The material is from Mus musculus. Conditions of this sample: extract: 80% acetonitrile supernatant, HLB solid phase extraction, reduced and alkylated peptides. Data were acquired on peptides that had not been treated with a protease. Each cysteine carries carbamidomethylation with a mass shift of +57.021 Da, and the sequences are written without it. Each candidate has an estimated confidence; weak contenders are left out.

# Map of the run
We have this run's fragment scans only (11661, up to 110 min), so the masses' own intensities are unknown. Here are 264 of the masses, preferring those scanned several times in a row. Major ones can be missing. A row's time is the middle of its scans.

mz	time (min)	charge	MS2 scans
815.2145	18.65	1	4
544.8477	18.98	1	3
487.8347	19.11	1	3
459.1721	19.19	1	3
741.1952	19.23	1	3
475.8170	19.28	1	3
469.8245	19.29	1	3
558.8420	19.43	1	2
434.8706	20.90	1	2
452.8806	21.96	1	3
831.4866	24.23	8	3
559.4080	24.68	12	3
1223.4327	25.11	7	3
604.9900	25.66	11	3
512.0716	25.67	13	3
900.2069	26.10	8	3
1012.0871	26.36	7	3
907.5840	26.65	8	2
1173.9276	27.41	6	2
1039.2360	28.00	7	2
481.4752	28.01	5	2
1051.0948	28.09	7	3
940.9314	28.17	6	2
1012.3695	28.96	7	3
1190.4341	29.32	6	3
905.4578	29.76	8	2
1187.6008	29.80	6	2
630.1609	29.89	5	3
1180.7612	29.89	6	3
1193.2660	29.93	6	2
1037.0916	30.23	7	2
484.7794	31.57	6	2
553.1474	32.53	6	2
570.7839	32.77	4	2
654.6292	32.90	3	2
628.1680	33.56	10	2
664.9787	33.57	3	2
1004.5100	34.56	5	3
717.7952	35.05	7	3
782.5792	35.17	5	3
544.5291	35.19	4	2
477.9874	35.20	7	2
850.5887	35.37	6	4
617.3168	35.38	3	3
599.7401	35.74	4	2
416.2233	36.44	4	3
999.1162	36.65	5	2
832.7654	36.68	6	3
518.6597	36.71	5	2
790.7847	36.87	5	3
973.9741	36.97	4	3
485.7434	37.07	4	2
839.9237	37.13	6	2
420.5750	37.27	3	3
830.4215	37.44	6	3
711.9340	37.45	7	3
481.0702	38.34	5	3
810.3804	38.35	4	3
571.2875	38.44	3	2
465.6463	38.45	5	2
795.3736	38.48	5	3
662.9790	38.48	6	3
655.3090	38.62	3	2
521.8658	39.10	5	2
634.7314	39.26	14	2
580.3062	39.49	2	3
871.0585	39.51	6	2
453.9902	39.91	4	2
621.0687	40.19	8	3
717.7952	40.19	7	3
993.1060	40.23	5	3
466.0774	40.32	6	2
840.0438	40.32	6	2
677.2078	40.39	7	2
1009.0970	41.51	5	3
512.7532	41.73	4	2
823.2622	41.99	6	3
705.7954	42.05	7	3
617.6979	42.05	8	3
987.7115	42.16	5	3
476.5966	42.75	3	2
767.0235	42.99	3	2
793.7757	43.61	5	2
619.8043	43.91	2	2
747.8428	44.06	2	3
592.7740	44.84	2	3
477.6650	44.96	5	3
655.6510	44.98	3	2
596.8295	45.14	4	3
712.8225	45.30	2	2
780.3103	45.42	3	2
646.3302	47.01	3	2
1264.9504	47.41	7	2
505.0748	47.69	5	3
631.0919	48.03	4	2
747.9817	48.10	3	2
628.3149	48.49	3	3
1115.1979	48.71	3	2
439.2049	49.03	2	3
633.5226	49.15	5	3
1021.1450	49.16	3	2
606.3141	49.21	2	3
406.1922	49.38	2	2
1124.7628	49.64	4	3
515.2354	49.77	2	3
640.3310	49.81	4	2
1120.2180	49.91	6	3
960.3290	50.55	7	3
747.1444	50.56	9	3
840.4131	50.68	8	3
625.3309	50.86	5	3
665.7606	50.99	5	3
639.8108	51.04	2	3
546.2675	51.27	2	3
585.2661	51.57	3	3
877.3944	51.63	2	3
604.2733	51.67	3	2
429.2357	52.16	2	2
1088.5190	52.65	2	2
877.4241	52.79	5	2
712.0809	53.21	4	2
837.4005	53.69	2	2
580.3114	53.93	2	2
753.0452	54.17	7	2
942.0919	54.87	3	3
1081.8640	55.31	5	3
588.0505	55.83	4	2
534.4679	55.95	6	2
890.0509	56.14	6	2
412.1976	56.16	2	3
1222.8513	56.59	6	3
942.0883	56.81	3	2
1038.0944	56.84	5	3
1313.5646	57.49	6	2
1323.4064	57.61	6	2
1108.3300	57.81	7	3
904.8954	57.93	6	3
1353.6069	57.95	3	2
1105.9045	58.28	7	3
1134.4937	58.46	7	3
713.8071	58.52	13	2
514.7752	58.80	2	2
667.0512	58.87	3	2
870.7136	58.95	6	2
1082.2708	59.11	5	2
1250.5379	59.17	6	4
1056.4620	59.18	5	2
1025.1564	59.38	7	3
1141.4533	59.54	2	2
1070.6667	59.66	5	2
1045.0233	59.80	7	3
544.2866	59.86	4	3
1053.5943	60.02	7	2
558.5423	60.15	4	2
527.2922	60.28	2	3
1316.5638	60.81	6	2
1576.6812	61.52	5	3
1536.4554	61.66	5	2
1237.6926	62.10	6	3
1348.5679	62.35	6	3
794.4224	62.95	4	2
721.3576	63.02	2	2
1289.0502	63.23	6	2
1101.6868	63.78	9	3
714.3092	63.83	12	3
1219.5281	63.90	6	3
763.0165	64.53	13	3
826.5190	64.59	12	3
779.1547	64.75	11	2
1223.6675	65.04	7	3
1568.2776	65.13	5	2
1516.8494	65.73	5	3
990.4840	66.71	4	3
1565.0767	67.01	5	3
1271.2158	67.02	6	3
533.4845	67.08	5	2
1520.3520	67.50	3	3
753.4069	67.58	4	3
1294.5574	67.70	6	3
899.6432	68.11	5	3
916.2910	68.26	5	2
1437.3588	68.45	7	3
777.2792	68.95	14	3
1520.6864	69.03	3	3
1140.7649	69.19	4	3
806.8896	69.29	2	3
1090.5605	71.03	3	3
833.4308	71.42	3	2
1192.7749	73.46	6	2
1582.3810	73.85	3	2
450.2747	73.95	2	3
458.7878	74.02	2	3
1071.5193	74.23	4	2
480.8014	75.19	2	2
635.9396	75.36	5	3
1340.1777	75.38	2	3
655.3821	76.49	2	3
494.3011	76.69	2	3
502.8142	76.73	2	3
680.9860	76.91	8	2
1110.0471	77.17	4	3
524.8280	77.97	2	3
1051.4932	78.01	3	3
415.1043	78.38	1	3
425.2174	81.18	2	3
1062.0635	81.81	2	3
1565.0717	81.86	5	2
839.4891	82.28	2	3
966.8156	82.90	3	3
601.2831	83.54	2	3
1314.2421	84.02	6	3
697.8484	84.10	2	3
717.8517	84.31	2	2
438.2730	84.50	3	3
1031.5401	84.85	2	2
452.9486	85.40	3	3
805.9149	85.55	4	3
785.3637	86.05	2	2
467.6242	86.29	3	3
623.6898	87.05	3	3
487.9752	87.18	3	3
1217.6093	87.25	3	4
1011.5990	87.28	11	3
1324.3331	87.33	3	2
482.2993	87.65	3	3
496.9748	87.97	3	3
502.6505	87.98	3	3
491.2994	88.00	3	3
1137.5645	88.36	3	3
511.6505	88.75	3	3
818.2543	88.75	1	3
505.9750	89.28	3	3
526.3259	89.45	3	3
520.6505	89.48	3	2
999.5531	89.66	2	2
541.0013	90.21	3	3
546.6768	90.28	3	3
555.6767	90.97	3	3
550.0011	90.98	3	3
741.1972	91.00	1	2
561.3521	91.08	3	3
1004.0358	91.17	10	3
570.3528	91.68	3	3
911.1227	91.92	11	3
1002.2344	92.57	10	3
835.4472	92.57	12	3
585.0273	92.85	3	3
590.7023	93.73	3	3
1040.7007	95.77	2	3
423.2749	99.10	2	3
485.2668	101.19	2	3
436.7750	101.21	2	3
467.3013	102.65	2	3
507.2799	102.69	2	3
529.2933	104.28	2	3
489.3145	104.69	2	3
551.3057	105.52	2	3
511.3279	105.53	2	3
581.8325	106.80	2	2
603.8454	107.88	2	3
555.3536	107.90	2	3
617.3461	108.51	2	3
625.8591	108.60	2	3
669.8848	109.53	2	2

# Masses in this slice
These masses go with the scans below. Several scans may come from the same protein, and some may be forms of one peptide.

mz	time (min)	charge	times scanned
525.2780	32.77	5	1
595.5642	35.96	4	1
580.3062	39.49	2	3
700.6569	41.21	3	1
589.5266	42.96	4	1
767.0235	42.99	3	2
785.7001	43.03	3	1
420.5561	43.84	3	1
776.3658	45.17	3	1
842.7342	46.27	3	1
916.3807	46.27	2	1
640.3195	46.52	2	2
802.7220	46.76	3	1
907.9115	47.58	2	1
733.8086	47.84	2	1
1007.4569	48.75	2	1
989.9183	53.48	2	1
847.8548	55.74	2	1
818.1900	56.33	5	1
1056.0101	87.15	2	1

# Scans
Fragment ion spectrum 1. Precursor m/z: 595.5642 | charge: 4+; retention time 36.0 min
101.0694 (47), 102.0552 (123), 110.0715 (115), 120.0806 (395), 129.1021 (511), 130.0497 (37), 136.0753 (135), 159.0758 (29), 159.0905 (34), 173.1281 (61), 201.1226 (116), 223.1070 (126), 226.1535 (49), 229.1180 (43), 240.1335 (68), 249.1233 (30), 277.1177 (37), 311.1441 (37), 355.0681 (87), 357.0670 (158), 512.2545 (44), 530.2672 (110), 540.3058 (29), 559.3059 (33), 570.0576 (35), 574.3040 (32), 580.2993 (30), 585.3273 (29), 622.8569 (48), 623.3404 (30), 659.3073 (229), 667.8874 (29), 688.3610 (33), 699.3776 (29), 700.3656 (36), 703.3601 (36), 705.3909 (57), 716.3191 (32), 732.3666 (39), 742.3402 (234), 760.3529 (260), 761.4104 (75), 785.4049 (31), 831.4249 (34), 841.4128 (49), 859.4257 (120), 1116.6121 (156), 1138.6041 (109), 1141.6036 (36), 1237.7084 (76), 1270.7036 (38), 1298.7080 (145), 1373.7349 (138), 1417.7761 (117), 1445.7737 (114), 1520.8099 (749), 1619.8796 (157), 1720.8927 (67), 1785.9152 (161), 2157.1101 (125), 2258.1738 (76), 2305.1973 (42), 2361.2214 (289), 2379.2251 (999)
What each peak is: 223.1070 -> y2 +FG, 705.3909 -> y7, 1116.6121 -> y11, 622.8569 -> y12²⁺ +K, 1373.7349 -> y13 +E, 1520.8099 -> y14 +F, 1619.8796 -> y15 +V, 1720.8927 -> y16 +T, 574.3040 -> y16³⁺, 530.2672 -> b5, 659.3073 -> b6 +E, 760.3529 -> b7 +T, 859.4257 -> b8 +V, 2157.1101 -> b20, 688.3610 -> y7-NH3, 512.2545 -> b5-H2O, 742.3402 -> b7-H2O, 841.4128 -> b8-H2O, 732.3666 -> a7, 831.4249 -> a8, 2379.2251 -> p, 159.0758 -> int TG, 173.1281 -> int TV-CO, 201.1226 -> int TV, 226.1535 -> int KP, 249.1233 -> int FE-CO, 277.1177 -> int FE, 102.0552 -> immonium E, 120.0806 -> immonium F
First choice: NRTGTETVFEKPKEGPAKSVFG (fairly high)

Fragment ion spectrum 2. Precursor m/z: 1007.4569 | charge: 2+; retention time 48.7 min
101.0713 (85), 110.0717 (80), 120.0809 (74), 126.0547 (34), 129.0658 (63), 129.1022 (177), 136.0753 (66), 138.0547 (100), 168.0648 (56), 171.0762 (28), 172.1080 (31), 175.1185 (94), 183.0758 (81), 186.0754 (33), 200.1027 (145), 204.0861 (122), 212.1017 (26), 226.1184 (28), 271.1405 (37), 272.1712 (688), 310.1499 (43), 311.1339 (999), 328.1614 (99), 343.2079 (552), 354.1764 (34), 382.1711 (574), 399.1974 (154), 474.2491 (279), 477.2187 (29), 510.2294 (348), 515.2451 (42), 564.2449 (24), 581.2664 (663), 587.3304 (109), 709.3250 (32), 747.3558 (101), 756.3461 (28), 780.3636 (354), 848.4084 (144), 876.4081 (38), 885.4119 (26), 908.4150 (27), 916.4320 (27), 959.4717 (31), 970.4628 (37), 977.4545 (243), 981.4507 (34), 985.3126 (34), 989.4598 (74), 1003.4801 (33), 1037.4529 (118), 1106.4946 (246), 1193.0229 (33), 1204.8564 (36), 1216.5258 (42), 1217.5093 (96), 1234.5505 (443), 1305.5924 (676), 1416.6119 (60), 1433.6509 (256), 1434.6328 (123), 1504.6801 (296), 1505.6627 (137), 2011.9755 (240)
What each peak is: 175.1185 -> y1 +R, 272.1712 -> y2 +P, 343.2079 -> y3 +A, 474.2491 -> y4 +M, 587.3304 -> y5 +I, 747.3558 -> y6 +C, 848.4084 -> y7 +T, 977.4545 -> y8 +E, 1106.4946 -> y9 +E, 1234.5505 -> y10 +Q, 1305.5924 -> y11 +A, 1433.6509 -> y12 +Q, 1504.6801 -> y13 +A, 183.0758 -> b2 +(pyro)-QA, 311.1339 -> b3 +Q, 382.1711 -> b4 +A, 510.2294 -> b5 +Q, 581.2664 -> b6 +A, 709.3250 -> b7 +Q, 780.3636 -> b8 +A, 908.4150 -> b9 +Q, 1037.4529 -> b10 +E, 1416.6119 -> y12-NH3, 564.2449 -> b6-NH3, 354.1764 -> a4, 172.1080 -> int AQ-CO, 200.1027 -> int AQ, 271.1405 -> int AQA, 328.1614 -> int QAQ, 399.1974 -> int AQAQ, 101.0713 -> immonium Q
First choice: (pyro)-QAQAQAQAQEETCIMAPR (high)

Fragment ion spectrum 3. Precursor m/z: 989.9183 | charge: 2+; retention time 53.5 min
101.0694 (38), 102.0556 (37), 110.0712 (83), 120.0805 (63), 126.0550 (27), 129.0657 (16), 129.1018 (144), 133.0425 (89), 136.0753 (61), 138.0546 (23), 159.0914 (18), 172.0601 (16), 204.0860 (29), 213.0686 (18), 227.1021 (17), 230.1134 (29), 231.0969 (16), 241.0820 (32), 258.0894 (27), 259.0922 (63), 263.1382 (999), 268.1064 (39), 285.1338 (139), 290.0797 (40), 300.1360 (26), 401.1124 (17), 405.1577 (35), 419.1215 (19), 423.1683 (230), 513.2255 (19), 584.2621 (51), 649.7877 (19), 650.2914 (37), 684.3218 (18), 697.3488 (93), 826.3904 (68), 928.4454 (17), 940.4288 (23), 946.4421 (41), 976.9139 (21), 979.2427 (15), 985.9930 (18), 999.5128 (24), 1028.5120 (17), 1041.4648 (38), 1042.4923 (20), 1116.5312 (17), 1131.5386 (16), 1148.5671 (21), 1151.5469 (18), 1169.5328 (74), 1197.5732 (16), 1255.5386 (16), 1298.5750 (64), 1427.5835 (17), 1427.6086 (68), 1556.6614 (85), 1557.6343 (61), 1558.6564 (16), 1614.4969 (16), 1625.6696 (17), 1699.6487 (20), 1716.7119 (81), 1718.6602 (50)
What each peak is: 263.1382 -> y2 +PF, 423.1683 -> y3 +C, 285.1338 -> b2 +FH, 513.2255 -> b4 +PM, 584.2621 -> b5 +A, 697.3488 -> b6 +I, 826.3904 -> b7 +E, 940.4288 -> b8 +N, 1041.4648 -> b9 +T, 1169.5328 -> b10 +Q, 1298.5750 -> b11 +E, 649.7877 -> b11²⁺, 1427.6086 -> b12 +E, 1556.6614 -> b13 +E, 1716.7119 -> b14 +C, 405.1577 -> y3-H2O, 1699.6487 -> b14-NH3, 230.1134 -> int TQ, 231.0969 -> int EE-CO, 241.0820 -> int EE-H2O, 258.0894 -> int CP, 259.0922 -> int EE, 290.0797 -> int EC, 300.1360 -> int PMA, 401.1124 -> int EEC-H2O, 419.1215 -> int EEC, 101.0694 -> immonium Q, 102.0556 -> immonium E, 110.0712 -> immonium H, 120.0805 -> immonium F, 133.0425 -> immonium C(cam)
First choice: FHPMAIENTQEEECPF (high)

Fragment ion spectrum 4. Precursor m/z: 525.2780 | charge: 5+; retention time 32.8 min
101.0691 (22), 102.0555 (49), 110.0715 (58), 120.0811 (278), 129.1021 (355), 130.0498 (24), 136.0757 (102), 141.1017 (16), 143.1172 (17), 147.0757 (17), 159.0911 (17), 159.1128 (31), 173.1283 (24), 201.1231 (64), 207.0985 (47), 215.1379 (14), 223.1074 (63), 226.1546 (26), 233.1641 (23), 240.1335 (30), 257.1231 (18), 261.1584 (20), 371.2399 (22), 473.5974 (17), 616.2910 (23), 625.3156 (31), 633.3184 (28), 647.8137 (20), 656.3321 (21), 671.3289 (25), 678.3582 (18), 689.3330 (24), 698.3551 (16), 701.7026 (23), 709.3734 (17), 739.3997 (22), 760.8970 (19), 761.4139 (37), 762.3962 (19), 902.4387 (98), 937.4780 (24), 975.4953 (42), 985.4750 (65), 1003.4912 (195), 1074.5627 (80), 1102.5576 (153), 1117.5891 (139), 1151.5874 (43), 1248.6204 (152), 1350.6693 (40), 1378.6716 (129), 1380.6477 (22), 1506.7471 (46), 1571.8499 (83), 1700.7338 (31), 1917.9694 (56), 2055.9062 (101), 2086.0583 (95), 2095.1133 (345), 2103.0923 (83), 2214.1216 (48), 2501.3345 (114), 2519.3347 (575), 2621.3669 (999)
Relative to scan 1, the neutral mass is about 243.13 Da heavier. Recurring here: that scan's y2. Moved by the same mass: that scan's b6 to 902.4387 (b8 here), b7 to 1003.4912 (b9 here), b8 to 1102.5576 (b10 here).
What each peak is: 223.1074 -> y2 +FG, 760.8970 -> y14²⁺, 902.4387 -> b8, 1003.4912 -> b9 +T, 1102.5576 -> b10 +V, 625.3156 -> b11²⁺ +F, 1378.6716 -> b12 +E, 1506.7471 -> b13 +K, 1917.9694 -> b17, 2086.0583 -> b19 +PA, 2214.1216 -> b20 +K, 678.3582 -> y13-H2O²⁺, 985.4750 -> b9-H2O, 975.4953 -> a9, 1074.5627 -> a10, 1350.6693 -> a12, 102.0555 -> immonium E, 120.0811 -> immonium F
First choice: SRNRTGTETVFEKPKEGPAKSVFG (fairly high)

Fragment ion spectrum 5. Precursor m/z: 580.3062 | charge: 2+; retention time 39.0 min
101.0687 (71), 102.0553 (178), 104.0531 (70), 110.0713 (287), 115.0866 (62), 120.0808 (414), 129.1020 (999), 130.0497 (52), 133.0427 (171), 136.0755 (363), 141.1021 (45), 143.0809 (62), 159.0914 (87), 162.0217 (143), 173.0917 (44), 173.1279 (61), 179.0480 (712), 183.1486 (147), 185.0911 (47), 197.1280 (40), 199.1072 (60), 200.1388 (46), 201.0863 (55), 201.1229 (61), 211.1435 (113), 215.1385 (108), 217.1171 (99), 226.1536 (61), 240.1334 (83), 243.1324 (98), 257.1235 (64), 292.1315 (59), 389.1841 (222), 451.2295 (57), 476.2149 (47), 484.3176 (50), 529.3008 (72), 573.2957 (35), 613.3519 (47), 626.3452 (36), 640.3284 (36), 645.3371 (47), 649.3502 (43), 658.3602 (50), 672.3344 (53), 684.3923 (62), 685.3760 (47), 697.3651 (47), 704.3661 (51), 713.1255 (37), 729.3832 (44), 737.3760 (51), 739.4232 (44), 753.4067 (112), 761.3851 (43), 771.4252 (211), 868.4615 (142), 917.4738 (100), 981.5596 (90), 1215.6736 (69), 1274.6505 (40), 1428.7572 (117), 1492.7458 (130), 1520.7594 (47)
What each peak is: 179.0480 -> y1 +C, 292.1315 -> y2 +I, 389.1841 -> y3 +P, 476.2149 -> y4 +S, 917.4738 -> y8, 243.1324 -> b2 +IE, 484.3176 -> b4 +KI, 613.3519 -> b5 +E, 684.3923 -> b6 +A, 771.4252 -> b7 +S, 868.4615 -> b8 +P, 981.5596 -> b9 +I, 753.4067 -> b7-H2O, 215.1385 -> a2, 102.0553 -> immonium E, 133.0427 -> immonium C(cam)
First choice: IEKIEASPIC (low) or IEKIEASPLC (low)

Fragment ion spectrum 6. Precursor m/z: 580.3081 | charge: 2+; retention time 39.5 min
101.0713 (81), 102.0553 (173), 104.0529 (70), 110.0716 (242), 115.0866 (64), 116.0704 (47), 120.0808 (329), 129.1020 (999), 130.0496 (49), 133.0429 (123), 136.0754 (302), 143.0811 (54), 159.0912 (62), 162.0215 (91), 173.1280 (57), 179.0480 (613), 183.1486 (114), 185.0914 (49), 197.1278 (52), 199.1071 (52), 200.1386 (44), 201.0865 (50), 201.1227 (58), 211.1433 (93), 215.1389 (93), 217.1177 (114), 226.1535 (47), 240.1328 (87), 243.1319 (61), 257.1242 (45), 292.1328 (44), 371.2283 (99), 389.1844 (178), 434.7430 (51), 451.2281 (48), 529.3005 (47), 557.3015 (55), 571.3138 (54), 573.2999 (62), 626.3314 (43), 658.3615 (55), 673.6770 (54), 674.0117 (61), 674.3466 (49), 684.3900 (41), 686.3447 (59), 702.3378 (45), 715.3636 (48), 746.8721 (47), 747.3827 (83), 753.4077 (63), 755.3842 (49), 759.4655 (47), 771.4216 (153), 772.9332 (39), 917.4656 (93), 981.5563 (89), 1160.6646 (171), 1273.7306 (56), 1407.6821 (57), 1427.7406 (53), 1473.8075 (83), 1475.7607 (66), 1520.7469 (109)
What each peak is: 179.0480 -> y1 +C, 292.1328 -> y2 +I, 389.1844 -> y3 +P, 917.4656 -> y8, 243.1319 -> b2 +IE, 371.2283 -> b3 +K, 684.3900 -> b6 +IEA, 771.4216 -> b7 +S, 434.7430 -> b8²⁺ +P, 981.5563 -> b9 +I, 753.4077 -> b7-H2O, 215.1389 -> a2, 102.0553 -> immonium E, 133.0429 -> immonium C(cam)
First choice: IEKIEASPIC (low) or IEKIEASPLC (low)

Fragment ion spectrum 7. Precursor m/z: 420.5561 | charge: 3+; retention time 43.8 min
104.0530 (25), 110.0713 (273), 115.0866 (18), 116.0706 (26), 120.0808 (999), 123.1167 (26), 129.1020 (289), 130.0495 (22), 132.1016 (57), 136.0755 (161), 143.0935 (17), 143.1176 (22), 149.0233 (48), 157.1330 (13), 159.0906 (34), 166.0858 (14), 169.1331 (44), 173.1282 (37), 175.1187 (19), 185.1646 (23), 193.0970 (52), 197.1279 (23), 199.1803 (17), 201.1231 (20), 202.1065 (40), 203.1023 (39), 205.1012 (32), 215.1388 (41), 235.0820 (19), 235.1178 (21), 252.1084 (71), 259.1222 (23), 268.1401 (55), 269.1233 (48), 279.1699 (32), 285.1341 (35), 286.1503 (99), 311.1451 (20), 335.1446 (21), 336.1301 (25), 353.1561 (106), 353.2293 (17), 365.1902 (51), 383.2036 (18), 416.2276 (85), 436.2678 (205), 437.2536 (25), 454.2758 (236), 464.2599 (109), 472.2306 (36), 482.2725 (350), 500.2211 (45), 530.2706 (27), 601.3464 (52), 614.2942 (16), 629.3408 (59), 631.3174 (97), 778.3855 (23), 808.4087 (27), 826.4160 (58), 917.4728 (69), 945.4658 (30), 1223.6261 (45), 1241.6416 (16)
What each peak is: 132.1016 -> y1 +L, 279.1699 -> y2 +F, 416.2276 -> y3 +H, 530.2706 -> y4 +N, 631.3174 -> y5 +T, 778.3855 -> y6 +F, 286.1503 -> b2 +ER, 383.2036 -> b3 +P, 482.2725 -> b4 +V, 629.3408 -> b5 +F, 614.2942 -> y5-NH3, 268.1401 -> b2-H2O, 269.1233 -> b2-NH3, 365.1902 -> b3-H2O, 464.2599 -> b4-H2O, 826.4160 -> b7-H2O, 454.2758 -> a4, 601.3464 -> a5, 169.1331 -> int PV-CO, 197.1279 -> int PV, 252.1084 -> int NH, 285.1341 -> int HF, 335.1446 -> int TNH-H2O, 353.1561 -> int TNH, 353.2293 -> int RPV, 500.2211 -> int FTNH, 110.0713 -> immonium H, 120.0808 -> immonium F
First choice: ERPVFTNHFL (high)

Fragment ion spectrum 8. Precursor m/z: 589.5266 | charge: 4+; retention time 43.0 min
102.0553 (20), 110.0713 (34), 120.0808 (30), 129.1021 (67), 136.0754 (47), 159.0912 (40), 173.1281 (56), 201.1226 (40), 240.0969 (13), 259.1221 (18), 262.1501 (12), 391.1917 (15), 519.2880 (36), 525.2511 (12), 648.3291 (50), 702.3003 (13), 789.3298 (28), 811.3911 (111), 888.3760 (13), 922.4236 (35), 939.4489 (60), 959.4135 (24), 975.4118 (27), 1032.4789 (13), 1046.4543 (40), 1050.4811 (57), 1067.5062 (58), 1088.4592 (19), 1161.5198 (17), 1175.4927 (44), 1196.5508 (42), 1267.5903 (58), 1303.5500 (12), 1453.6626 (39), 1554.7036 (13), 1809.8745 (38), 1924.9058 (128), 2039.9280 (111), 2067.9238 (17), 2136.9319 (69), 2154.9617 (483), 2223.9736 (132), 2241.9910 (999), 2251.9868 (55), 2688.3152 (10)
What each peak is: 262.1501 -> y2 +RS, 391.1917 -> y3 +E, 519.2880 -> y4 +K, 648.3291 -> y5 +E, 811.3911 -> y6 +Y, 939.4489 -> y7 +Q, 1067.5062 -> y8 +Q, 1196.5508 -> y9 +E, 1267.5903 -> y10 +A, 1453.6626 -> y11 +W, 1554.7036 -> y12 +T, 1809.8745 -> y14 +RV, 1924.9058 -> y15 +D, 2039.9280 -> y16 +D, 2154.9617 -> y17 +D, 2241.9910 -> y18 +S, 201.1226 -> b2 +LS, 702.3003 -> b6, 922.4236 -> y7-NH3, 1050.4811 -> y8-NH3, 525.2511 -> y8-H2O²⁺, 2136.9319 -> y17-H2O, 2223.9736 -> y18-H2O, 173.1281 -> a2, 102.0553 -> immonium E, 136.0754 -> immonium Y, 159.0912 -> immonium W
First choice: LSDDDRVTWAEQQYEKERS (high)

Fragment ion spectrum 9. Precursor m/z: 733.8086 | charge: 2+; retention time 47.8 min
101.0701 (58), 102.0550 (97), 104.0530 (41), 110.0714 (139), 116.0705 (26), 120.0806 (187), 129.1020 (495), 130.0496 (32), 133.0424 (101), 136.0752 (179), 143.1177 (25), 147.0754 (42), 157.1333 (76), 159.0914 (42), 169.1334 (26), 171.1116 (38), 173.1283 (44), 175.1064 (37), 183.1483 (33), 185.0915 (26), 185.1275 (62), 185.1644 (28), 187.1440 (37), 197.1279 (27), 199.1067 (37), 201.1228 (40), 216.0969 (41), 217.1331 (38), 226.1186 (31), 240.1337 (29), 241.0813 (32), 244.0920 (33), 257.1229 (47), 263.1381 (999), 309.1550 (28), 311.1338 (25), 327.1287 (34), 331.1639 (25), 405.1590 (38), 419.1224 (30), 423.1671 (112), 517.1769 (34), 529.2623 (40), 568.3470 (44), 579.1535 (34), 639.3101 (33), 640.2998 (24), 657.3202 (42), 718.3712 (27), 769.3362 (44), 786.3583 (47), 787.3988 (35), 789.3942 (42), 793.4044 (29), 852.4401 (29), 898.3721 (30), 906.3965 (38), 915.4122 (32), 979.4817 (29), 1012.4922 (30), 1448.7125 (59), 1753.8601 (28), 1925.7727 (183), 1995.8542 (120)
Relative to scan 3, the neutral mass is about 512.22 Da lighter. Shared peaks include scan 3's y2 and y3. Moved by the same mass: scan 3's b6 to 185.1275 (b2 here), b10 to 657.3202 (b6 here), b11 to 786.3583 (b7 here).
What each peak is: 263.1381 -> y2 +PF, 423.1671 -> y3 +C, 185.1275 -> b2 +AI, 529.2623 -> b5 +ENT, 657.3202 -> b6 +Q, 786.3583 -> b7 +E, 915.4122 -> b8 +E, 405.1590 -> y3-H2O, 639.3101 -> b6-H2O, 640.2998 -> b6-NH3, 769.3362 -> b7-NH3, 898.3721 -> b8-NH3, 157.1333 -> a2, 419.1224 -> int EEC, 101.0701 -> immonium Q, 102.0550 -> immonium E, 120.0806 -> immonium F, 133.0424 -> immonium C(cam)
First choice: AIENTQEEECPF (high)

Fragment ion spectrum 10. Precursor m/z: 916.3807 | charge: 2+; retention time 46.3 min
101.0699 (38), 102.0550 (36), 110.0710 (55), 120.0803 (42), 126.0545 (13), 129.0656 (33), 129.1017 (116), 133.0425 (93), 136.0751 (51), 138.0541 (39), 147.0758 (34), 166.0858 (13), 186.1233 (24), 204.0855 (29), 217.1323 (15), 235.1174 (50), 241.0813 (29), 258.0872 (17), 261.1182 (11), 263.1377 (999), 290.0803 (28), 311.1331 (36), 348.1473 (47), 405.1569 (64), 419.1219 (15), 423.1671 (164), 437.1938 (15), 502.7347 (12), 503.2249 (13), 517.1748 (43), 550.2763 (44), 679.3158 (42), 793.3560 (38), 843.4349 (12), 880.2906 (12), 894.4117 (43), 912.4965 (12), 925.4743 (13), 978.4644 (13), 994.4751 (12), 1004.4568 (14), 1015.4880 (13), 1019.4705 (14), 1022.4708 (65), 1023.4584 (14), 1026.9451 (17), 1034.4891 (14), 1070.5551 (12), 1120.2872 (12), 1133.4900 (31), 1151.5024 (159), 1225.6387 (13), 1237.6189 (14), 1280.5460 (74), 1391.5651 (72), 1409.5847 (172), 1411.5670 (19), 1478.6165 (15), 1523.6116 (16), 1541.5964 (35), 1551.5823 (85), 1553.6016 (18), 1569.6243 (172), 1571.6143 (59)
Compared with scan 3, the neutral mass is about 147.08 Da lighter. The peaks in common include scan 3's y2 and y3. Shifted by that mass: scan 3's b5 to 437.1938 (b4 here), b6 to 550.2763 (b5 here), b7 to 679.3158 (b6 here), b8 to 793.3560 (b7 here), b10 to 1022.4708 (b9 here).
What each peak is: 166.0858 -> y1 +F, 263.1377 -> y2 +P, 423.1671 -> y3 +C, 235.1174 -> b2 +HP, 437.1938 -> b4 +MA, 550.2763 -> b5 +I, 679.3158 -> b6 +E, 793.3560 -> b7 +N, 894.4117 -> b8 +T, 1022.4708 -> b9 +Q, 1151.5024 -> b10 +E, 1280.5460 -> b11 +E, 1409.5847 -> b12 +E, 1569.6243 -> b13 +C, 405.1569 -> y3-H2O, 348.1473 -> b3-H2O, 1004.4568 -> b9-H2O, 502.7347 -> b9-H2O²⁺, 503.2249 -> b9-NH3²⁺, 1133.4900 -> b10-H2O, 1391.5651 -> b12-H2O, 1551.5823 -> b13-H2O, 994.4751 -> a9, 258.0872 -> int CP, 290.0803 -> int EC, 419.1219 -> int EEC, 101.0699 -> immonium Q, 102.0550 -> immonium E, 110.0710 -> immonium H, 120.0803 -> immonium F, 133.0425 -> immonium C(cam)
First choice: HPMAIENTQEEECPF (high)

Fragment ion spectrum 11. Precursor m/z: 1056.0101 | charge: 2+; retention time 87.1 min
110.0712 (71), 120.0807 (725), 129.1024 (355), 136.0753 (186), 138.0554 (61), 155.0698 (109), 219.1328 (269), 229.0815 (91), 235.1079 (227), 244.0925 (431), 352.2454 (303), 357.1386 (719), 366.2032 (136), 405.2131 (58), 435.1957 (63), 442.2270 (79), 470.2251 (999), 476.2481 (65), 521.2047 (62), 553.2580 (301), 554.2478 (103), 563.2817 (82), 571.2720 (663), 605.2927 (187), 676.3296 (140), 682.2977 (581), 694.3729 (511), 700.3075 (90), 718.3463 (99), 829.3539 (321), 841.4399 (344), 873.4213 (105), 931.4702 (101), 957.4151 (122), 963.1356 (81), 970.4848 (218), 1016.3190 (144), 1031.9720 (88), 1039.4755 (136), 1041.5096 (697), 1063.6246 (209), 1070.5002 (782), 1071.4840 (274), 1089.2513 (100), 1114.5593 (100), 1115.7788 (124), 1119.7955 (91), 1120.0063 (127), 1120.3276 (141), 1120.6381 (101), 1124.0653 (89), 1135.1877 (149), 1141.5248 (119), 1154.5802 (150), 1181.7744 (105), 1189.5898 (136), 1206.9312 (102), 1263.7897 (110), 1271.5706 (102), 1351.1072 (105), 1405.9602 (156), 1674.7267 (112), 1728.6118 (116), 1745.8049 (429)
What each peak is: 219.1328 -> y2 +SL, 366.2032 -> y3 +F, 694.3729 -> y6 +KEA, 841.4399 -> y7 +F, 970.4848 -> y8 +E, 1041.5096 -> y9 +A, 229.0815 -> b2 +(ac)-AD, 357.1386 -> b3 +Q, 470.2251 -> b4 +L, 571.2720 -> b5 +T, 700.3075 -> b6 +E, 829.3539 -> b7 +E, 957.4151 -> b8 +Q, 1070.5002 -> b9 +I, 1141.5248 -> b10 +A, 1745.8049 -> b15, 873.4213 -> b15²⁺, 553.2580 -> b5-H2O, 554.2478 -> b5-NH3, 682.2977 -> b6-H2O, 442.2270 -> a4, 235.1079 -> int FS, 244.0925 -> int DQ, 405.2131 -> int EFK, 476.2481 -> int AEFK, 120.0807 -> immonium F
First choice: (ac)-ADQLTEEQIAEFKEAFSL (high)

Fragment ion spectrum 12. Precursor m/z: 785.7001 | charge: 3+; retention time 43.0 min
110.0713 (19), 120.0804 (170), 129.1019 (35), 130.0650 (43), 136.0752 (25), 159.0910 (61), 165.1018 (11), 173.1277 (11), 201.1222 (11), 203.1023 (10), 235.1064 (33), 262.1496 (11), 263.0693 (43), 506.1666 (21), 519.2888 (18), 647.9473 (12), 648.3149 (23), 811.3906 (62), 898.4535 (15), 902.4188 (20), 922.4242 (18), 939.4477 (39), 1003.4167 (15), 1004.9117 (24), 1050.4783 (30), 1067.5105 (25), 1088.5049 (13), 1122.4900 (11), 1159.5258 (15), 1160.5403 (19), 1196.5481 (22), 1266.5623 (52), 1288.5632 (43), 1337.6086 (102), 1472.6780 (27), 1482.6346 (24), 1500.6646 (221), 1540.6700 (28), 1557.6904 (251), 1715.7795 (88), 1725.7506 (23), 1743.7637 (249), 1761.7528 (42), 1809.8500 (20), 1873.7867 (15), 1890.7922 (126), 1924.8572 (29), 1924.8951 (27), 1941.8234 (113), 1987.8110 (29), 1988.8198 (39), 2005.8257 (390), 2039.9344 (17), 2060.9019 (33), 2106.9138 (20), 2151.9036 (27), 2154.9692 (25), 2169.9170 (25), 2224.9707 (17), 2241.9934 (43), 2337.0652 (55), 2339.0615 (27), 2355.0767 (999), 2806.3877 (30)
Same neutral mass as scan 8, in a different charge state and at about the same time. Shared peaks include that scan's y6, y7, y8, y9, y15, y16, y17 and y18.
What each peak is: 262.1496 -> y2 +RS, 519.2888 -> y4 +KE, 811.3906 -> y6 +YE, 939.4477 -> y7 +Q, 1067.5105 -> y8 +Q, 1196.5481 -> y9 +E, 1924.8951 -> y15, 2039.9344 -> y16 +D, 2154.9692 -> y17 +D, 2241.9934 -> y18 +S, 201.1222 -> b2 +LS, 902.4188 -> b8, 1088.5049 -> b9 +W, 1159.5258 -> b10 +A, 1288.5632 -> b11 +E, 922.4242 -> y7-NH3, 1050.4783 -> y8-NH3, 2224.9707 -> y18-NH3, 173.1277 -> a2, 2355.0767 -> p, 136.0752 -> immonium Y, 159.0910 -> immonium W
First choice: LSDDDRVTWAEQQYEKERS (fairly high)

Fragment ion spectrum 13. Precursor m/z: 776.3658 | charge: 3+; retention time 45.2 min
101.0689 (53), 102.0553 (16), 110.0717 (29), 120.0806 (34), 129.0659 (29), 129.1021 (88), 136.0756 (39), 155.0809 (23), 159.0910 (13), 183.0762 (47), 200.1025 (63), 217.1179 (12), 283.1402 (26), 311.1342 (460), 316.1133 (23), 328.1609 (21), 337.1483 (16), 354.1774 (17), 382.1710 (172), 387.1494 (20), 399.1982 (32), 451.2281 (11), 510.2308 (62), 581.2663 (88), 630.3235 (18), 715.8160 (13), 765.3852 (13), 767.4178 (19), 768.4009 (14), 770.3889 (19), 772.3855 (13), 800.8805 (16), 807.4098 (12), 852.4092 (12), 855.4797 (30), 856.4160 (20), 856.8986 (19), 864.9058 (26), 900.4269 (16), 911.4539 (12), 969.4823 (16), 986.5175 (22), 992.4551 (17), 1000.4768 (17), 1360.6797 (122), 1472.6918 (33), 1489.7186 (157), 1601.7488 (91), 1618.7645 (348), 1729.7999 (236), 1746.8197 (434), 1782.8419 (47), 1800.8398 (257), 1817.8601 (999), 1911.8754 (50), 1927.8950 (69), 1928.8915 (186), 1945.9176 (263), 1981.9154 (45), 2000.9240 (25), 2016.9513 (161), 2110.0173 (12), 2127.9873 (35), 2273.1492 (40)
What each peak is: 855.4797 -> y7, 986.5175 -> y8 +M, 630.3235 -> y10²⁺ +CI, 1360.6797 -> y11 +T, 1489.7186 -> y12 +E, 1618.7645 -> y13 +E, 1746.8197 -> y14 +Q, 1817.8601 -> y15 +A, 1945.9176 -> y16 +Q, 2016.9513 -> y17 +A, 183.0762 -> b2 +(pyro)-QA, 311.1342 -> b3 +Q, 382.1710 -> b4 +A, 510.2308 -> b5 +Q, 581.2663 -> b6 +A, 767.4178 -> y6-NH3, 969.4823 -> y8-NH3, 1472.6918 -> y12-NH3, 1601.7488 -> y13-NH3, 800.8805 -> y13-H2O²⁺, 1729.7999 -> y14-NH3, 864.9058 -> y14-H2O²⁺, 1800.8398 -> y15-NH3, 900.4269 -> y15-H2O²⁺, 1927.8950 -> y16-H2O, 1928.8915 -> y16-NH3, 1000.4768 -> y17-NH3²⁺, 2127.9873 -> y18-NH3, 155.0809 -> a2, 283.1402 -> a3, 354.1774 -> a4, 200.1025 -> int AQ, 328.1609 -> int QAQ, 387.1494 -> int QEE, 399.1982 -> int AQAQ, 102.0553 -> immonium E
First choice: (pyro)-QAQAQAQEETCIMAPRERIN (high)

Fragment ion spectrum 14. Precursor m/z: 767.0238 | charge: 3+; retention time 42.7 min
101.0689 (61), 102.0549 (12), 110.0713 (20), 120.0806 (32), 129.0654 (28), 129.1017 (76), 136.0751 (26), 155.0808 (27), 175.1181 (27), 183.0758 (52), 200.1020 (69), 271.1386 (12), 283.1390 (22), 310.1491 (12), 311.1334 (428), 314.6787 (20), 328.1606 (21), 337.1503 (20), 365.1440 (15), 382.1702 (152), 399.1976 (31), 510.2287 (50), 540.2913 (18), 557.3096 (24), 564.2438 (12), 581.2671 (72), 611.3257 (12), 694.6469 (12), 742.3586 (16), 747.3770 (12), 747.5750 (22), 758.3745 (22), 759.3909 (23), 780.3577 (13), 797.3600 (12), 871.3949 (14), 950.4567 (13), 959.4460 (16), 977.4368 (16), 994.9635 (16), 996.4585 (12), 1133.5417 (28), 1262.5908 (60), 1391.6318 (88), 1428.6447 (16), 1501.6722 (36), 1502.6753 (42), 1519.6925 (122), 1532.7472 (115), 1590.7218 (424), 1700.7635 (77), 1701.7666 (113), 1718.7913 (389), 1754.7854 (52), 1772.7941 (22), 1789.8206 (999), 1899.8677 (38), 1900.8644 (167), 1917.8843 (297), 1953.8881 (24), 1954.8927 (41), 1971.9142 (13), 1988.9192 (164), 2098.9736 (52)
Against scan 2, this peptide measures about 285.15 Da heavier. Shared peaks include scan 2's b2, b3, b4, b5, b6, b8 and y1. Shifted by that mass: scan 2's y2 to 557.3096 (y4 here), y4 to 759.3909 (y6 here), y7 to 1133.5417 (y9 here), y8 to 1262.5908 (y10 here), y9 to 1391.6318 (y11 here).
What each peak is: 175.1181 -> y1 +R, 557.3096 -> y4 +PRE, 314.6787 -> y5²⁺ +A, 759.3909 -> y6 +M, 1133.5417 -> y9 +TCI, 1262.5908 -> y10 +E, 1391.6318 -> y11 +E, 1519.6925 -> y12 +Q, 1590.7218 -> y13 +A, 1718.7913 -> y14 +Q, 1789.8206 -> y15 +A, 1917.8843 -> y16 +Q, 959.4460 -> y16²⁺, 1988.9192 -> y17 +A, 994.9635 -> y17²⁺, 183.0758 -> b2 +(pyro)-QA, 311.1334 -> b3 +Q, 382.1702 -> b4 +A, 510.2287 -> b5 +Q, 581.2671 -> b6 +A, 780.3577 -> b8 +QA, 540.2913 -> y4-NH3, 611.3257 -> y5-NH3, 742.3586 -> y6-NH3, 1501.6722 -> y12-H2O, 1502.6753 -> y12-NH3, 1700.7635 -> y14-H2O, 1701.7666 -> y14-NH3, 1772.7941 -> y15-NH3, 1899.8677 -> y16-H2O, 1900.8644 -> y16-NH3, 2098.9736 -> y18-H2O, 365.1440 -> b4-NH3, 564.2438 -> b6-NH3, 155.0808 -> a2, 283.1390 -> a3, 200.1020 -> int AQ, 271.1386 -> int AQA, 328.1606 -> int QAQ, 399.1976 -> int AQAQ, 101.0689 -> immonium Q, 102.0549 -> immonium E
First choice: (pyro)-QAQAQAQAQEETCIMAPRER (high)

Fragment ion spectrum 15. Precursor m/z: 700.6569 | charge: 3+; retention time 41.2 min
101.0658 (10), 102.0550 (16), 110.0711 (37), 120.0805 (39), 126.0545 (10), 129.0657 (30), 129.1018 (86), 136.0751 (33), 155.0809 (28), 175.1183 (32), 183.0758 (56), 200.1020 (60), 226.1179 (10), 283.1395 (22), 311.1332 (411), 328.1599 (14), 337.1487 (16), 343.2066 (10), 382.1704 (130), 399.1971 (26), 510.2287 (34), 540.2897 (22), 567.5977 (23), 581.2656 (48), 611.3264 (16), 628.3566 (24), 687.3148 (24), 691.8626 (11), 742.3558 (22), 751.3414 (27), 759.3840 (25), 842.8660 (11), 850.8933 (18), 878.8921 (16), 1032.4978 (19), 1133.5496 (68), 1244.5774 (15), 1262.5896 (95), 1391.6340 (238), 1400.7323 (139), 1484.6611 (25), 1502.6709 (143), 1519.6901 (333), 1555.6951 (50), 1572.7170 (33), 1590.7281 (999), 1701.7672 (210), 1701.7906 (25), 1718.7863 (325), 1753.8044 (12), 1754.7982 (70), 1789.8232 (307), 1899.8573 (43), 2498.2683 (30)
Relative to scan 14, this peptide measures about 199.10 Da lighter. The peaks in common include scan 14's y6, y9, y10, y11, y12, y13, y14 and y15.
What each peak is: 175.1183 -> y1 +R, 759.3840 -> y6, 1032.4978 -> y8 +CI, 1133.5496 -> y9 +T, 1262.5896 -> y10 +E, 1391.6340 -> y11 +E, 1519.6901 -> y12 +Q, 1590.7281 -> y13 +A, 1718.7863 -> y14 +Q, 1789.8232 -> y15 +A, 183.0758 -> b2 +(pyro)-QA, 311.1332 -> b3 +Q, 382.1704 -> b4 +A, 510.2287 -> b5 +Q, 581.2656 -> b6 +A, 540.2897 -> y4-NH3, 611.3264 -> y5-NH3, 742.3558 -> y6-NH3, 1244.5774 -> y10-H2O, 687.3148 -> y11-H2O²⁺, 1502.6709 -> y12-NH3, 751.3414 -> y12-H2O²⁺, 1572.7170 -> y13-H2O, 1701.7672 -> y14-NH3, 850.8933 -> y14-H2O²⁺, 1899.8573 -> y16-H2O, 155.0809 -> a2, 283.1395 -> a3, 200.1020 -> int AQ, 328.1599 -> int QAQ, 399.1971 -> int AQAQ, 102.0550 -> immonium E
First choice: (pyro)-QAQAQAQEETCIMAPRER (high)

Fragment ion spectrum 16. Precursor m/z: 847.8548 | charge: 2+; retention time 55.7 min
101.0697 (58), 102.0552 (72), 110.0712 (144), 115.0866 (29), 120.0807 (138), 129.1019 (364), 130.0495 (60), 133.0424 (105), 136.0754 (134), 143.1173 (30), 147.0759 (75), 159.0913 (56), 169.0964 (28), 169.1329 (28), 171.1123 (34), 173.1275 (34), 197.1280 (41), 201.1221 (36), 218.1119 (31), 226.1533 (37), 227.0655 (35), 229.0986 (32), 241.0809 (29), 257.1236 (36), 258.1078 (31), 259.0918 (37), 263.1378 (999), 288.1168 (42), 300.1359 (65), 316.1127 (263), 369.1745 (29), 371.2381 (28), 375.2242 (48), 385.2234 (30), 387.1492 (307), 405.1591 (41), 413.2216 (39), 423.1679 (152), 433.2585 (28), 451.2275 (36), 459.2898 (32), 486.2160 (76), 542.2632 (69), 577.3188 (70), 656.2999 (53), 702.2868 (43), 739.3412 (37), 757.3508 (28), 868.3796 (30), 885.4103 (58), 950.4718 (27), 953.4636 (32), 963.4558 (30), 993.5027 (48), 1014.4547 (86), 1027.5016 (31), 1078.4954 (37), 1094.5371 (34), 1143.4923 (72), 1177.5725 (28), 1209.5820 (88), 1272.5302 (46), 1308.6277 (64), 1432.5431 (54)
Compared with scan 10, the neutral mass is about 137.05 Da lighter. Shared peaks include scan 10's y2 and y3. Moved by the same mass: scan 10's b4 to 300.1359 (b3 here), b5 to 413.2216 (b4 here), b6 to 542.2632 (b5 here), b7 to 656.2999 (b6 here), b8 to 757.3508 (b7 here).
What each peak is: 263.1378 -> y2 +PF, 423.1679 -> y3 +C, 229.0986 -> b2 +PM, 300.1359 -> b3 +A, 413.2216 -> b4 +I, 542.2632 -> b5 +E, 656.2999 -> b6 +N, 757.3508 -> b7 +T, 885.4103 -> b8 +Q, 1014.4547 -> b9 +E, 1143.4923 -> b10 +E, 1272.5302 -> b11 +E, 405.1591 -> y3-H2O, 739.3412 -> b7-H2O, 868.3796 -> b8-NH3, 385.2234 -> a4, 387.1492 -> int QEE, 101.0697 -> immonium Q, 102.0552 -> immonium E, 120.0807 -> immonium F, 133.0424 -> immonium C(cam)
First choice: PMAIENTQEEECPF (high)

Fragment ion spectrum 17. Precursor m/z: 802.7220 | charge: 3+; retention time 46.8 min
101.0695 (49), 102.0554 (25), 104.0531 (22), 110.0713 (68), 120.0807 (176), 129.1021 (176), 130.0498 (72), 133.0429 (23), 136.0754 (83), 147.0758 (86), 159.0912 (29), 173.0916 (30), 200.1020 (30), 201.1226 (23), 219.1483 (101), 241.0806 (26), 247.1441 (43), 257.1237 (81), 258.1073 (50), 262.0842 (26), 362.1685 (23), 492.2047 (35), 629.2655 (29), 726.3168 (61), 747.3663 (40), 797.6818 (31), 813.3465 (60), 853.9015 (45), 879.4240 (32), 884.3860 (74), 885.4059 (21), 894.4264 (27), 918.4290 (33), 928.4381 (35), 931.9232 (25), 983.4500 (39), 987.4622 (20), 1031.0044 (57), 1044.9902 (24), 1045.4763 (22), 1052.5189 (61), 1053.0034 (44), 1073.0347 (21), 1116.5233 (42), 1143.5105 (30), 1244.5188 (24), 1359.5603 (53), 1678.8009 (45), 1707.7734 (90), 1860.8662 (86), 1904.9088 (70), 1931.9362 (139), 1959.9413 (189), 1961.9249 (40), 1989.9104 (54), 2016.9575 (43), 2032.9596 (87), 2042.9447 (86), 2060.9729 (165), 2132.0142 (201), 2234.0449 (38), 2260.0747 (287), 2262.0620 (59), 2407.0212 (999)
What each peak is: 147.0758 -> y1 +Q, 1073.0347 -> y19²⁺, 262.0842 -> b2 +TC, 853.9015 -> b14²⁺, 1860.8662 -> b16 +PG, 1959.9413 -> b17 +V, 2060.9729 -> b18 +T, 1031.0044 -> b18²⁺, 2132.0142 -> b19 +A, 2260.0747 -> b20 +Q, 130.0498 -> y1-NH3, 257.1237 -> y2-H2O, 258.1073 -> y2-NH3, 2042.9447 -> b18-H2O, 1931.9362 -> a17, 101.0695 -> immonium Q, 102.0554 -> immonium E, 104.0531 -> immonium M, 120.0807 -> immonium F, 133.0429 -> immonium C(cam)
First choice: TCIMAPRERINCGFPGVTAQQ (fairly high)

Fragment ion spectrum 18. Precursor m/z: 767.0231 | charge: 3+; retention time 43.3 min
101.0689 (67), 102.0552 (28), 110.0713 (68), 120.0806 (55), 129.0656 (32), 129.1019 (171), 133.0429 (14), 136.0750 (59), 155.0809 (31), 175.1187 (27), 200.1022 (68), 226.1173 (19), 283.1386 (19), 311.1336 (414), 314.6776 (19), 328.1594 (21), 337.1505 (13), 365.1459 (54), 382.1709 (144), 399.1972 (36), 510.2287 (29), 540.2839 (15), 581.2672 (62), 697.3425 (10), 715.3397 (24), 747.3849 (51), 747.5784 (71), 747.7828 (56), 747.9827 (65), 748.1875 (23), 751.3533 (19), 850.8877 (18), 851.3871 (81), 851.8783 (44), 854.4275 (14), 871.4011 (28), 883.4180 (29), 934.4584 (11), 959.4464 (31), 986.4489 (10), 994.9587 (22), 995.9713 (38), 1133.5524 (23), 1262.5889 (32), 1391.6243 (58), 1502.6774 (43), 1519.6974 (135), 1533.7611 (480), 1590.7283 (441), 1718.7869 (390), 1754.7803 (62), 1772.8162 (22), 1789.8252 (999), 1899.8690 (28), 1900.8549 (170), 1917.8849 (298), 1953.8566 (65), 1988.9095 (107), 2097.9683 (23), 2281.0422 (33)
Same precursor as scan 14. The peaks in common include that scan's y12, y13, y14, y15, y16, y16²⁺, y17 and y17²⁺.
What each peak is: 175.1187 -> y1 +R, 314.6776 -> y5²⁺, 1133.5524 -> y9, 1262.5889 -> y10 +E, 1391.6243 -> y11 +E, 1519.6974 -> y12 +Q, 1590.7283 -> y13 +A, 1718.7869 -> y14 +Q, 1789.8252 -> y15 +A, 1917.8849 -> y16 +Q, 959.4464 -> y16²⁺, 1988.9095 -> y17 +A, 994.9587 -> y17²⁺, 311.1336 -> b3 +(pyro)-QAQ, 382.1709 -> b4 +A, 510.2287 -> b5 +Q, 581.2672 -> b6 +A, 540.2839 -> y4-NH3, 1502.6774 -> y12-NH3, 850.8877 -> y14-H2O²⁺, 851.3871 -> y14-NH3²⁺, 1899.8690 -> y16-H2O, 1900.8549 -> y16-NH3, 986.4489 -> y17-NH3²⁺, 365.1459 -> b4-NH3, 155.0809 -> a2, 283.1386 -> a3, 200.1022 -> int AQ, 328.1594 -> int QAQ, 399.1972 -> int AQAQ, 101.0689 -> immonium Q, 102.0552 -> immonium E, 133.0429 -> immonium C(cam)
First choice: (pyro)-QAQAQAQAQEETCIMAPRER (high)

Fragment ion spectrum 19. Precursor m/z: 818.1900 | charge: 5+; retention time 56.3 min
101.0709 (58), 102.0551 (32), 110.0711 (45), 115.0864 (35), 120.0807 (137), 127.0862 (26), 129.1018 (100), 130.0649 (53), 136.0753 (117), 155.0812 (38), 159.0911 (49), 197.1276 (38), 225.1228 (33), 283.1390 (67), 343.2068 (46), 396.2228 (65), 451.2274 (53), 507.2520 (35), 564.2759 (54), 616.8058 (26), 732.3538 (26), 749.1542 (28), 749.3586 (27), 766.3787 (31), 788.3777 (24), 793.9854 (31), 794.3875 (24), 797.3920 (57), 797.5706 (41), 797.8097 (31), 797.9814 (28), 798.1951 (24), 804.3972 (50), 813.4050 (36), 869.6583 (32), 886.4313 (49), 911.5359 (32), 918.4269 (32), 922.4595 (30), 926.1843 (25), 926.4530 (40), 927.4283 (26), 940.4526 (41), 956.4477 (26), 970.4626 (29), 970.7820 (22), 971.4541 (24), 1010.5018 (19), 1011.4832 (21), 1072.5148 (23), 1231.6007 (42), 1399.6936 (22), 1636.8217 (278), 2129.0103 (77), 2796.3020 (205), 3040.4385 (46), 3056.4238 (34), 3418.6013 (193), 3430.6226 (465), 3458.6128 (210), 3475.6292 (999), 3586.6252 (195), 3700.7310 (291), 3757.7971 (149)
What each peak is: nothing assigned
First choice: not identified

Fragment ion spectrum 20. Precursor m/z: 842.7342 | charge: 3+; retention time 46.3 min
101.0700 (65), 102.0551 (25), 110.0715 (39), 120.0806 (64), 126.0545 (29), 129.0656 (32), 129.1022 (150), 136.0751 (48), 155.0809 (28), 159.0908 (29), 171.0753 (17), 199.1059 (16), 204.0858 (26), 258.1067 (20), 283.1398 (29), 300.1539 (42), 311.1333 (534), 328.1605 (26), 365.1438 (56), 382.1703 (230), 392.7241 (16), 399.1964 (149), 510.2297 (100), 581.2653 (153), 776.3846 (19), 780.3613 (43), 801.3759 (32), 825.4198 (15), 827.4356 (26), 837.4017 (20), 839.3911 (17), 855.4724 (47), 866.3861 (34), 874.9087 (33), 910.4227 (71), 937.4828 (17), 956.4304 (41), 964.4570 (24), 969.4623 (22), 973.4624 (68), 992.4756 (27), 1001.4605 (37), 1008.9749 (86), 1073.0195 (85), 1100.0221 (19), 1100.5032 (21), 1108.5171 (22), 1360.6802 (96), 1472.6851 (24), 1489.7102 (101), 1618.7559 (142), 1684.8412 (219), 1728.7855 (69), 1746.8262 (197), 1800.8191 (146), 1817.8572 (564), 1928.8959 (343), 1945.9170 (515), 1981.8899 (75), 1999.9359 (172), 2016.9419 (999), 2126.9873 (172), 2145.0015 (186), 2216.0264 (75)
Compared with scan 13, the neutral mass is about 199.11 Da heavier. The peaks in common include that scan's y7, y11, y12, y13, y14, y15, y16 and y17.
What each peak is: 392.7241 -> y6²⁺, 855.4724 -> y7 +A, 1360.6802 -> y11, 1489.7102 -> y12 +E, 1618.7559 -> y13 +E, 1746.8262 -> y14 +Q, 1817.8572 -> y15 +A, 1945.9170 -> y16 +Q, 973.4624 -> y16²⁺, 2016.9419 -> y17 +A, 1008.9749 -> y17²⁺, 2145.0015 -> y18 +Q, 1073.0195 -> y18²⁺, 2216.0264 -> y19 +A, 1108.5171 -> y19²⁺, 311.1333 -> b3 +(pyro)-QAQ, 382.1703 -> b4 +A, 510.2297 -> b5 +Q, 581.2653 -> b6 +A, 780.3613 -> b8 +QA, 1472.6851 -> y12-NH3, 801.3759 -> y13-NH3²⁺, 1728.7855 -> y14-H2O, 1800.8191 -> y15-NH3, 1928.8959 -> y16-NH3, 964.4570 -> y16-H2O²⁺, 1999.9359 -> y17-NH3, 2126.9873 -> y18-H2O, 1100.0221 -> y19-NH3²⁺, 365.1438 -> b4-NH3, 155.0809 -> a2, 283.1398 -> a3, 258.1067 -> int QE, 328.1605 -> int QAQ, 399.1964 -> int AQAQ, 101.0700 -> immonium Q, 102.0551 -> immonium E
First choice: (pyro)-QAQAQAQAQEETCIMAPRERIN (high)

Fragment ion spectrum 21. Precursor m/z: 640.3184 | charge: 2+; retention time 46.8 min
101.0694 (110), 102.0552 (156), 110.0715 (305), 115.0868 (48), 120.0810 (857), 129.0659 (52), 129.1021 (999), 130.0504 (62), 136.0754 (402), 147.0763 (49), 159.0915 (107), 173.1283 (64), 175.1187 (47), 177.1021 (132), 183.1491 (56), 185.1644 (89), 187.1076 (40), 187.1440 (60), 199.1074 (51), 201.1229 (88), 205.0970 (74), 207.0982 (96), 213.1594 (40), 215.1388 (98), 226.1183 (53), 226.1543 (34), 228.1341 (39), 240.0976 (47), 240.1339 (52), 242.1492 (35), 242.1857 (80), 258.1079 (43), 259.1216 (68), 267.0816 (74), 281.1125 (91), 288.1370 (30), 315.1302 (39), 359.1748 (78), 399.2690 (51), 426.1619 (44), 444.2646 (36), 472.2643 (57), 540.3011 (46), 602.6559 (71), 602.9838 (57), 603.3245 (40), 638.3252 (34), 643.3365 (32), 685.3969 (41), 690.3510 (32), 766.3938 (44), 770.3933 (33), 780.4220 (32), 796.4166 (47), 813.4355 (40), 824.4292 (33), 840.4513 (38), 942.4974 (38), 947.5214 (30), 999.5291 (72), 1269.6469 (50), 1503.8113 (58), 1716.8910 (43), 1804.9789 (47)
What each peak is: 281.1125 -> y2 +FD, 242.1857 -> b2 +IK, 444.2646 -> b4 +MA, 685.3969 -> b6 +LQ, 942.4974 -> b8 +QE, 999.5291 -> b9 +G, 315.1302 -> int QEG, 101.0694 -> immonium Q, 102.0552 -> immonium E, 120.0810 -> immonium F
First choice: IKMALQQEGFD (fairly high)

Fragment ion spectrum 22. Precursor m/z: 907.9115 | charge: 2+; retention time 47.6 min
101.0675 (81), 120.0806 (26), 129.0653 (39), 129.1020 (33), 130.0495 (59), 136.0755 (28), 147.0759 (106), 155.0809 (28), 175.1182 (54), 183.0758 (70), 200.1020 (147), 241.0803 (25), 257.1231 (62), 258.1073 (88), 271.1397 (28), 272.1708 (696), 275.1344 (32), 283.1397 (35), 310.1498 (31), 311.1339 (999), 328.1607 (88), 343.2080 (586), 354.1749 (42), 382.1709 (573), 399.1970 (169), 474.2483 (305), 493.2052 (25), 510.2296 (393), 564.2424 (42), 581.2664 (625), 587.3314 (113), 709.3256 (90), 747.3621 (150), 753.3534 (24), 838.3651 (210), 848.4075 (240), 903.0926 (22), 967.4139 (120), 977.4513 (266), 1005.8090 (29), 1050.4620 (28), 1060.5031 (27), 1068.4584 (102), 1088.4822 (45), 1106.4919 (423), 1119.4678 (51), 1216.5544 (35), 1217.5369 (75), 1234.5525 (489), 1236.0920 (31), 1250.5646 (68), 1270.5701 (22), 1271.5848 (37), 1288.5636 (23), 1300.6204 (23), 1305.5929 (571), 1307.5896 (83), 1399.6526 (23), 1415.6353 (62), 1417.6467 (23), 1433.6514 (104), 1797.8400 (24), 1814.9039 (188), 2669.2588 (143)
Against scan 2, this peptide measures about 199.09 Da lighter. Recurring here: that scan's y5, y6, y7, y8, y9, y10, y11 and y12. Shifted by that mass: scan 2's b10 to 838.3651 (b8 here).
What each peak is: 175.1182 -> y1 +R, 272.1708 -> y2 +P, 343.2080 -> y3 +A, 474.2483 -> y4 +M, 587.3314 -> y5 +I, 747.3621 -> y6 +C, 848.4075 -> y7 +T, 977.4513 -> y8 +E, 1106.4919 -> y9 +E, 1234.5525 -> y10 +Q, 1305.5929 -> y11 +A, 1433.6514 -> y12 +Q, 183.0758 -> b2 +(pyro)-QA, 311.1339 -> b3 +Q, 382.1709 -> b4 +A, 510.2296 -> b5 +Q, 581.2664 -> b6 +A, 709.3256 -> b7 +Q, 838.3651 -> b8 +E, 967.4139 -> b9 +E, 1068.4584 -> b10 +T, 1088.4822 -> y9-H2O, 1217.5369 -> y10-NH3, 1288.5636 -> y11-NH3, 1415.6353 -> y12-H2O, 493.2052 -> b5-NH3, 564.2424 -> b6-NH3, 155.0809 -> a2, 283.1397 -> a3, 354.1749 -> a4, 200.1020 -> int AQ, 258.1073 -> int QE, 271.1397 -> int AQA, 328.1607 -> int QAQ, 399.1970 -> int AQAQ
First choice: (pyro)-QAQAQAQEETCIMAPR (high)

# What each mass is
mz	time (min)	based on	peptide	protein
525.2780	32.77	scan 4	SRNRTGTETVFEKPKEGPAKSVFG	Mustn1
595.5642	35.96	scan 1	NRTGTETVFEKPKEGPAKSVFG	Mustn1
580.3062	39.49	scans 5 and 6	IEKIEASPIC (I or L uncertain)	Scgb1b20
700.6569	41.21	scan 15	(pyro)-QAQAQAQEETCIMAPRER	Tff1
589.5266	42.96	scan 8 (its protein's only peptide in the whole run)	LSDDDRVTWAEQQYEKERS	Pcsk1 (rests on one peptide)
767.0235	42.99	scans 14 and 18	(pyro)-QAQAQAQAQEETCIMAPRER	Tff1
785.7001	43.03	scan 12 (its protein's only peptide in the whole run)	LSDDDRVTWAEQQYEKERS	Pcsk1 (rests on one peptide)
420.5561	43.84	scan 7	ERPVFTNHFL	Pcsk2
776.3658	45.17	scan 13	(pyro)-QAQAQAQEETCIMAPRERIN	Tff1
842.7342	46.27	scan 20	(pyro)-QAQAQAQAQEETCIMAPRERIN	Tff1
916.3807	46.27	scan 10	HPMAIENTQEEECPF	Tff1
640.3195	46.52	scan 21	IKMALQQEGFD	Pcsk2
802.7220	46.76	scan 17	TCIMAPRERINCGFPGVTAQQ	Tff1
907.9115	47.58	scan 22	(pyro)-QAQAQAQEETCIMAPR	Tff1
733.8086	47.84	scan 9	AIENTQEEECPF	Tff1
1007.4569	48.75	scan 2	(pyro)-QAQAQAQAQEETCIMAPR	Tff1
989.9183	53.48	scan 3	FHPMAIENTQEEECPF	Tff1
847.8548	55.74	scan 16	PMAIENTQEEECPF	Tff1
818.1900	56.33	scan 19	unlabelled	-
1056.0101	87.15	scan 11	(ac)-ADQLTEEQIAEFKEAFSL	Calm1 (or a close relative)

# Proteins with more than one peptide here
- Scans 1 and 4: 2 peptides of Musculoskeletal embryonic nuclear protein 1 (Mustn1, Q99JI1). These scans cover residues 59-82 of its 82 residues.
- Scans 2, 3, 9, 10, 13, 14, 15, 16, 17, 18, 20 and 22: 11 peptides of Trefoil factor 1 (Tff1, Q08423). These scans cover residues 22-53 and 72-87 of its 87 residues.
- Scans 7 and 21: 2 peptides of Neuroendocrine convertase 2 (Pcsk2, P21661). These scans cover residues 25-34 and 94-104 of its 637 residues.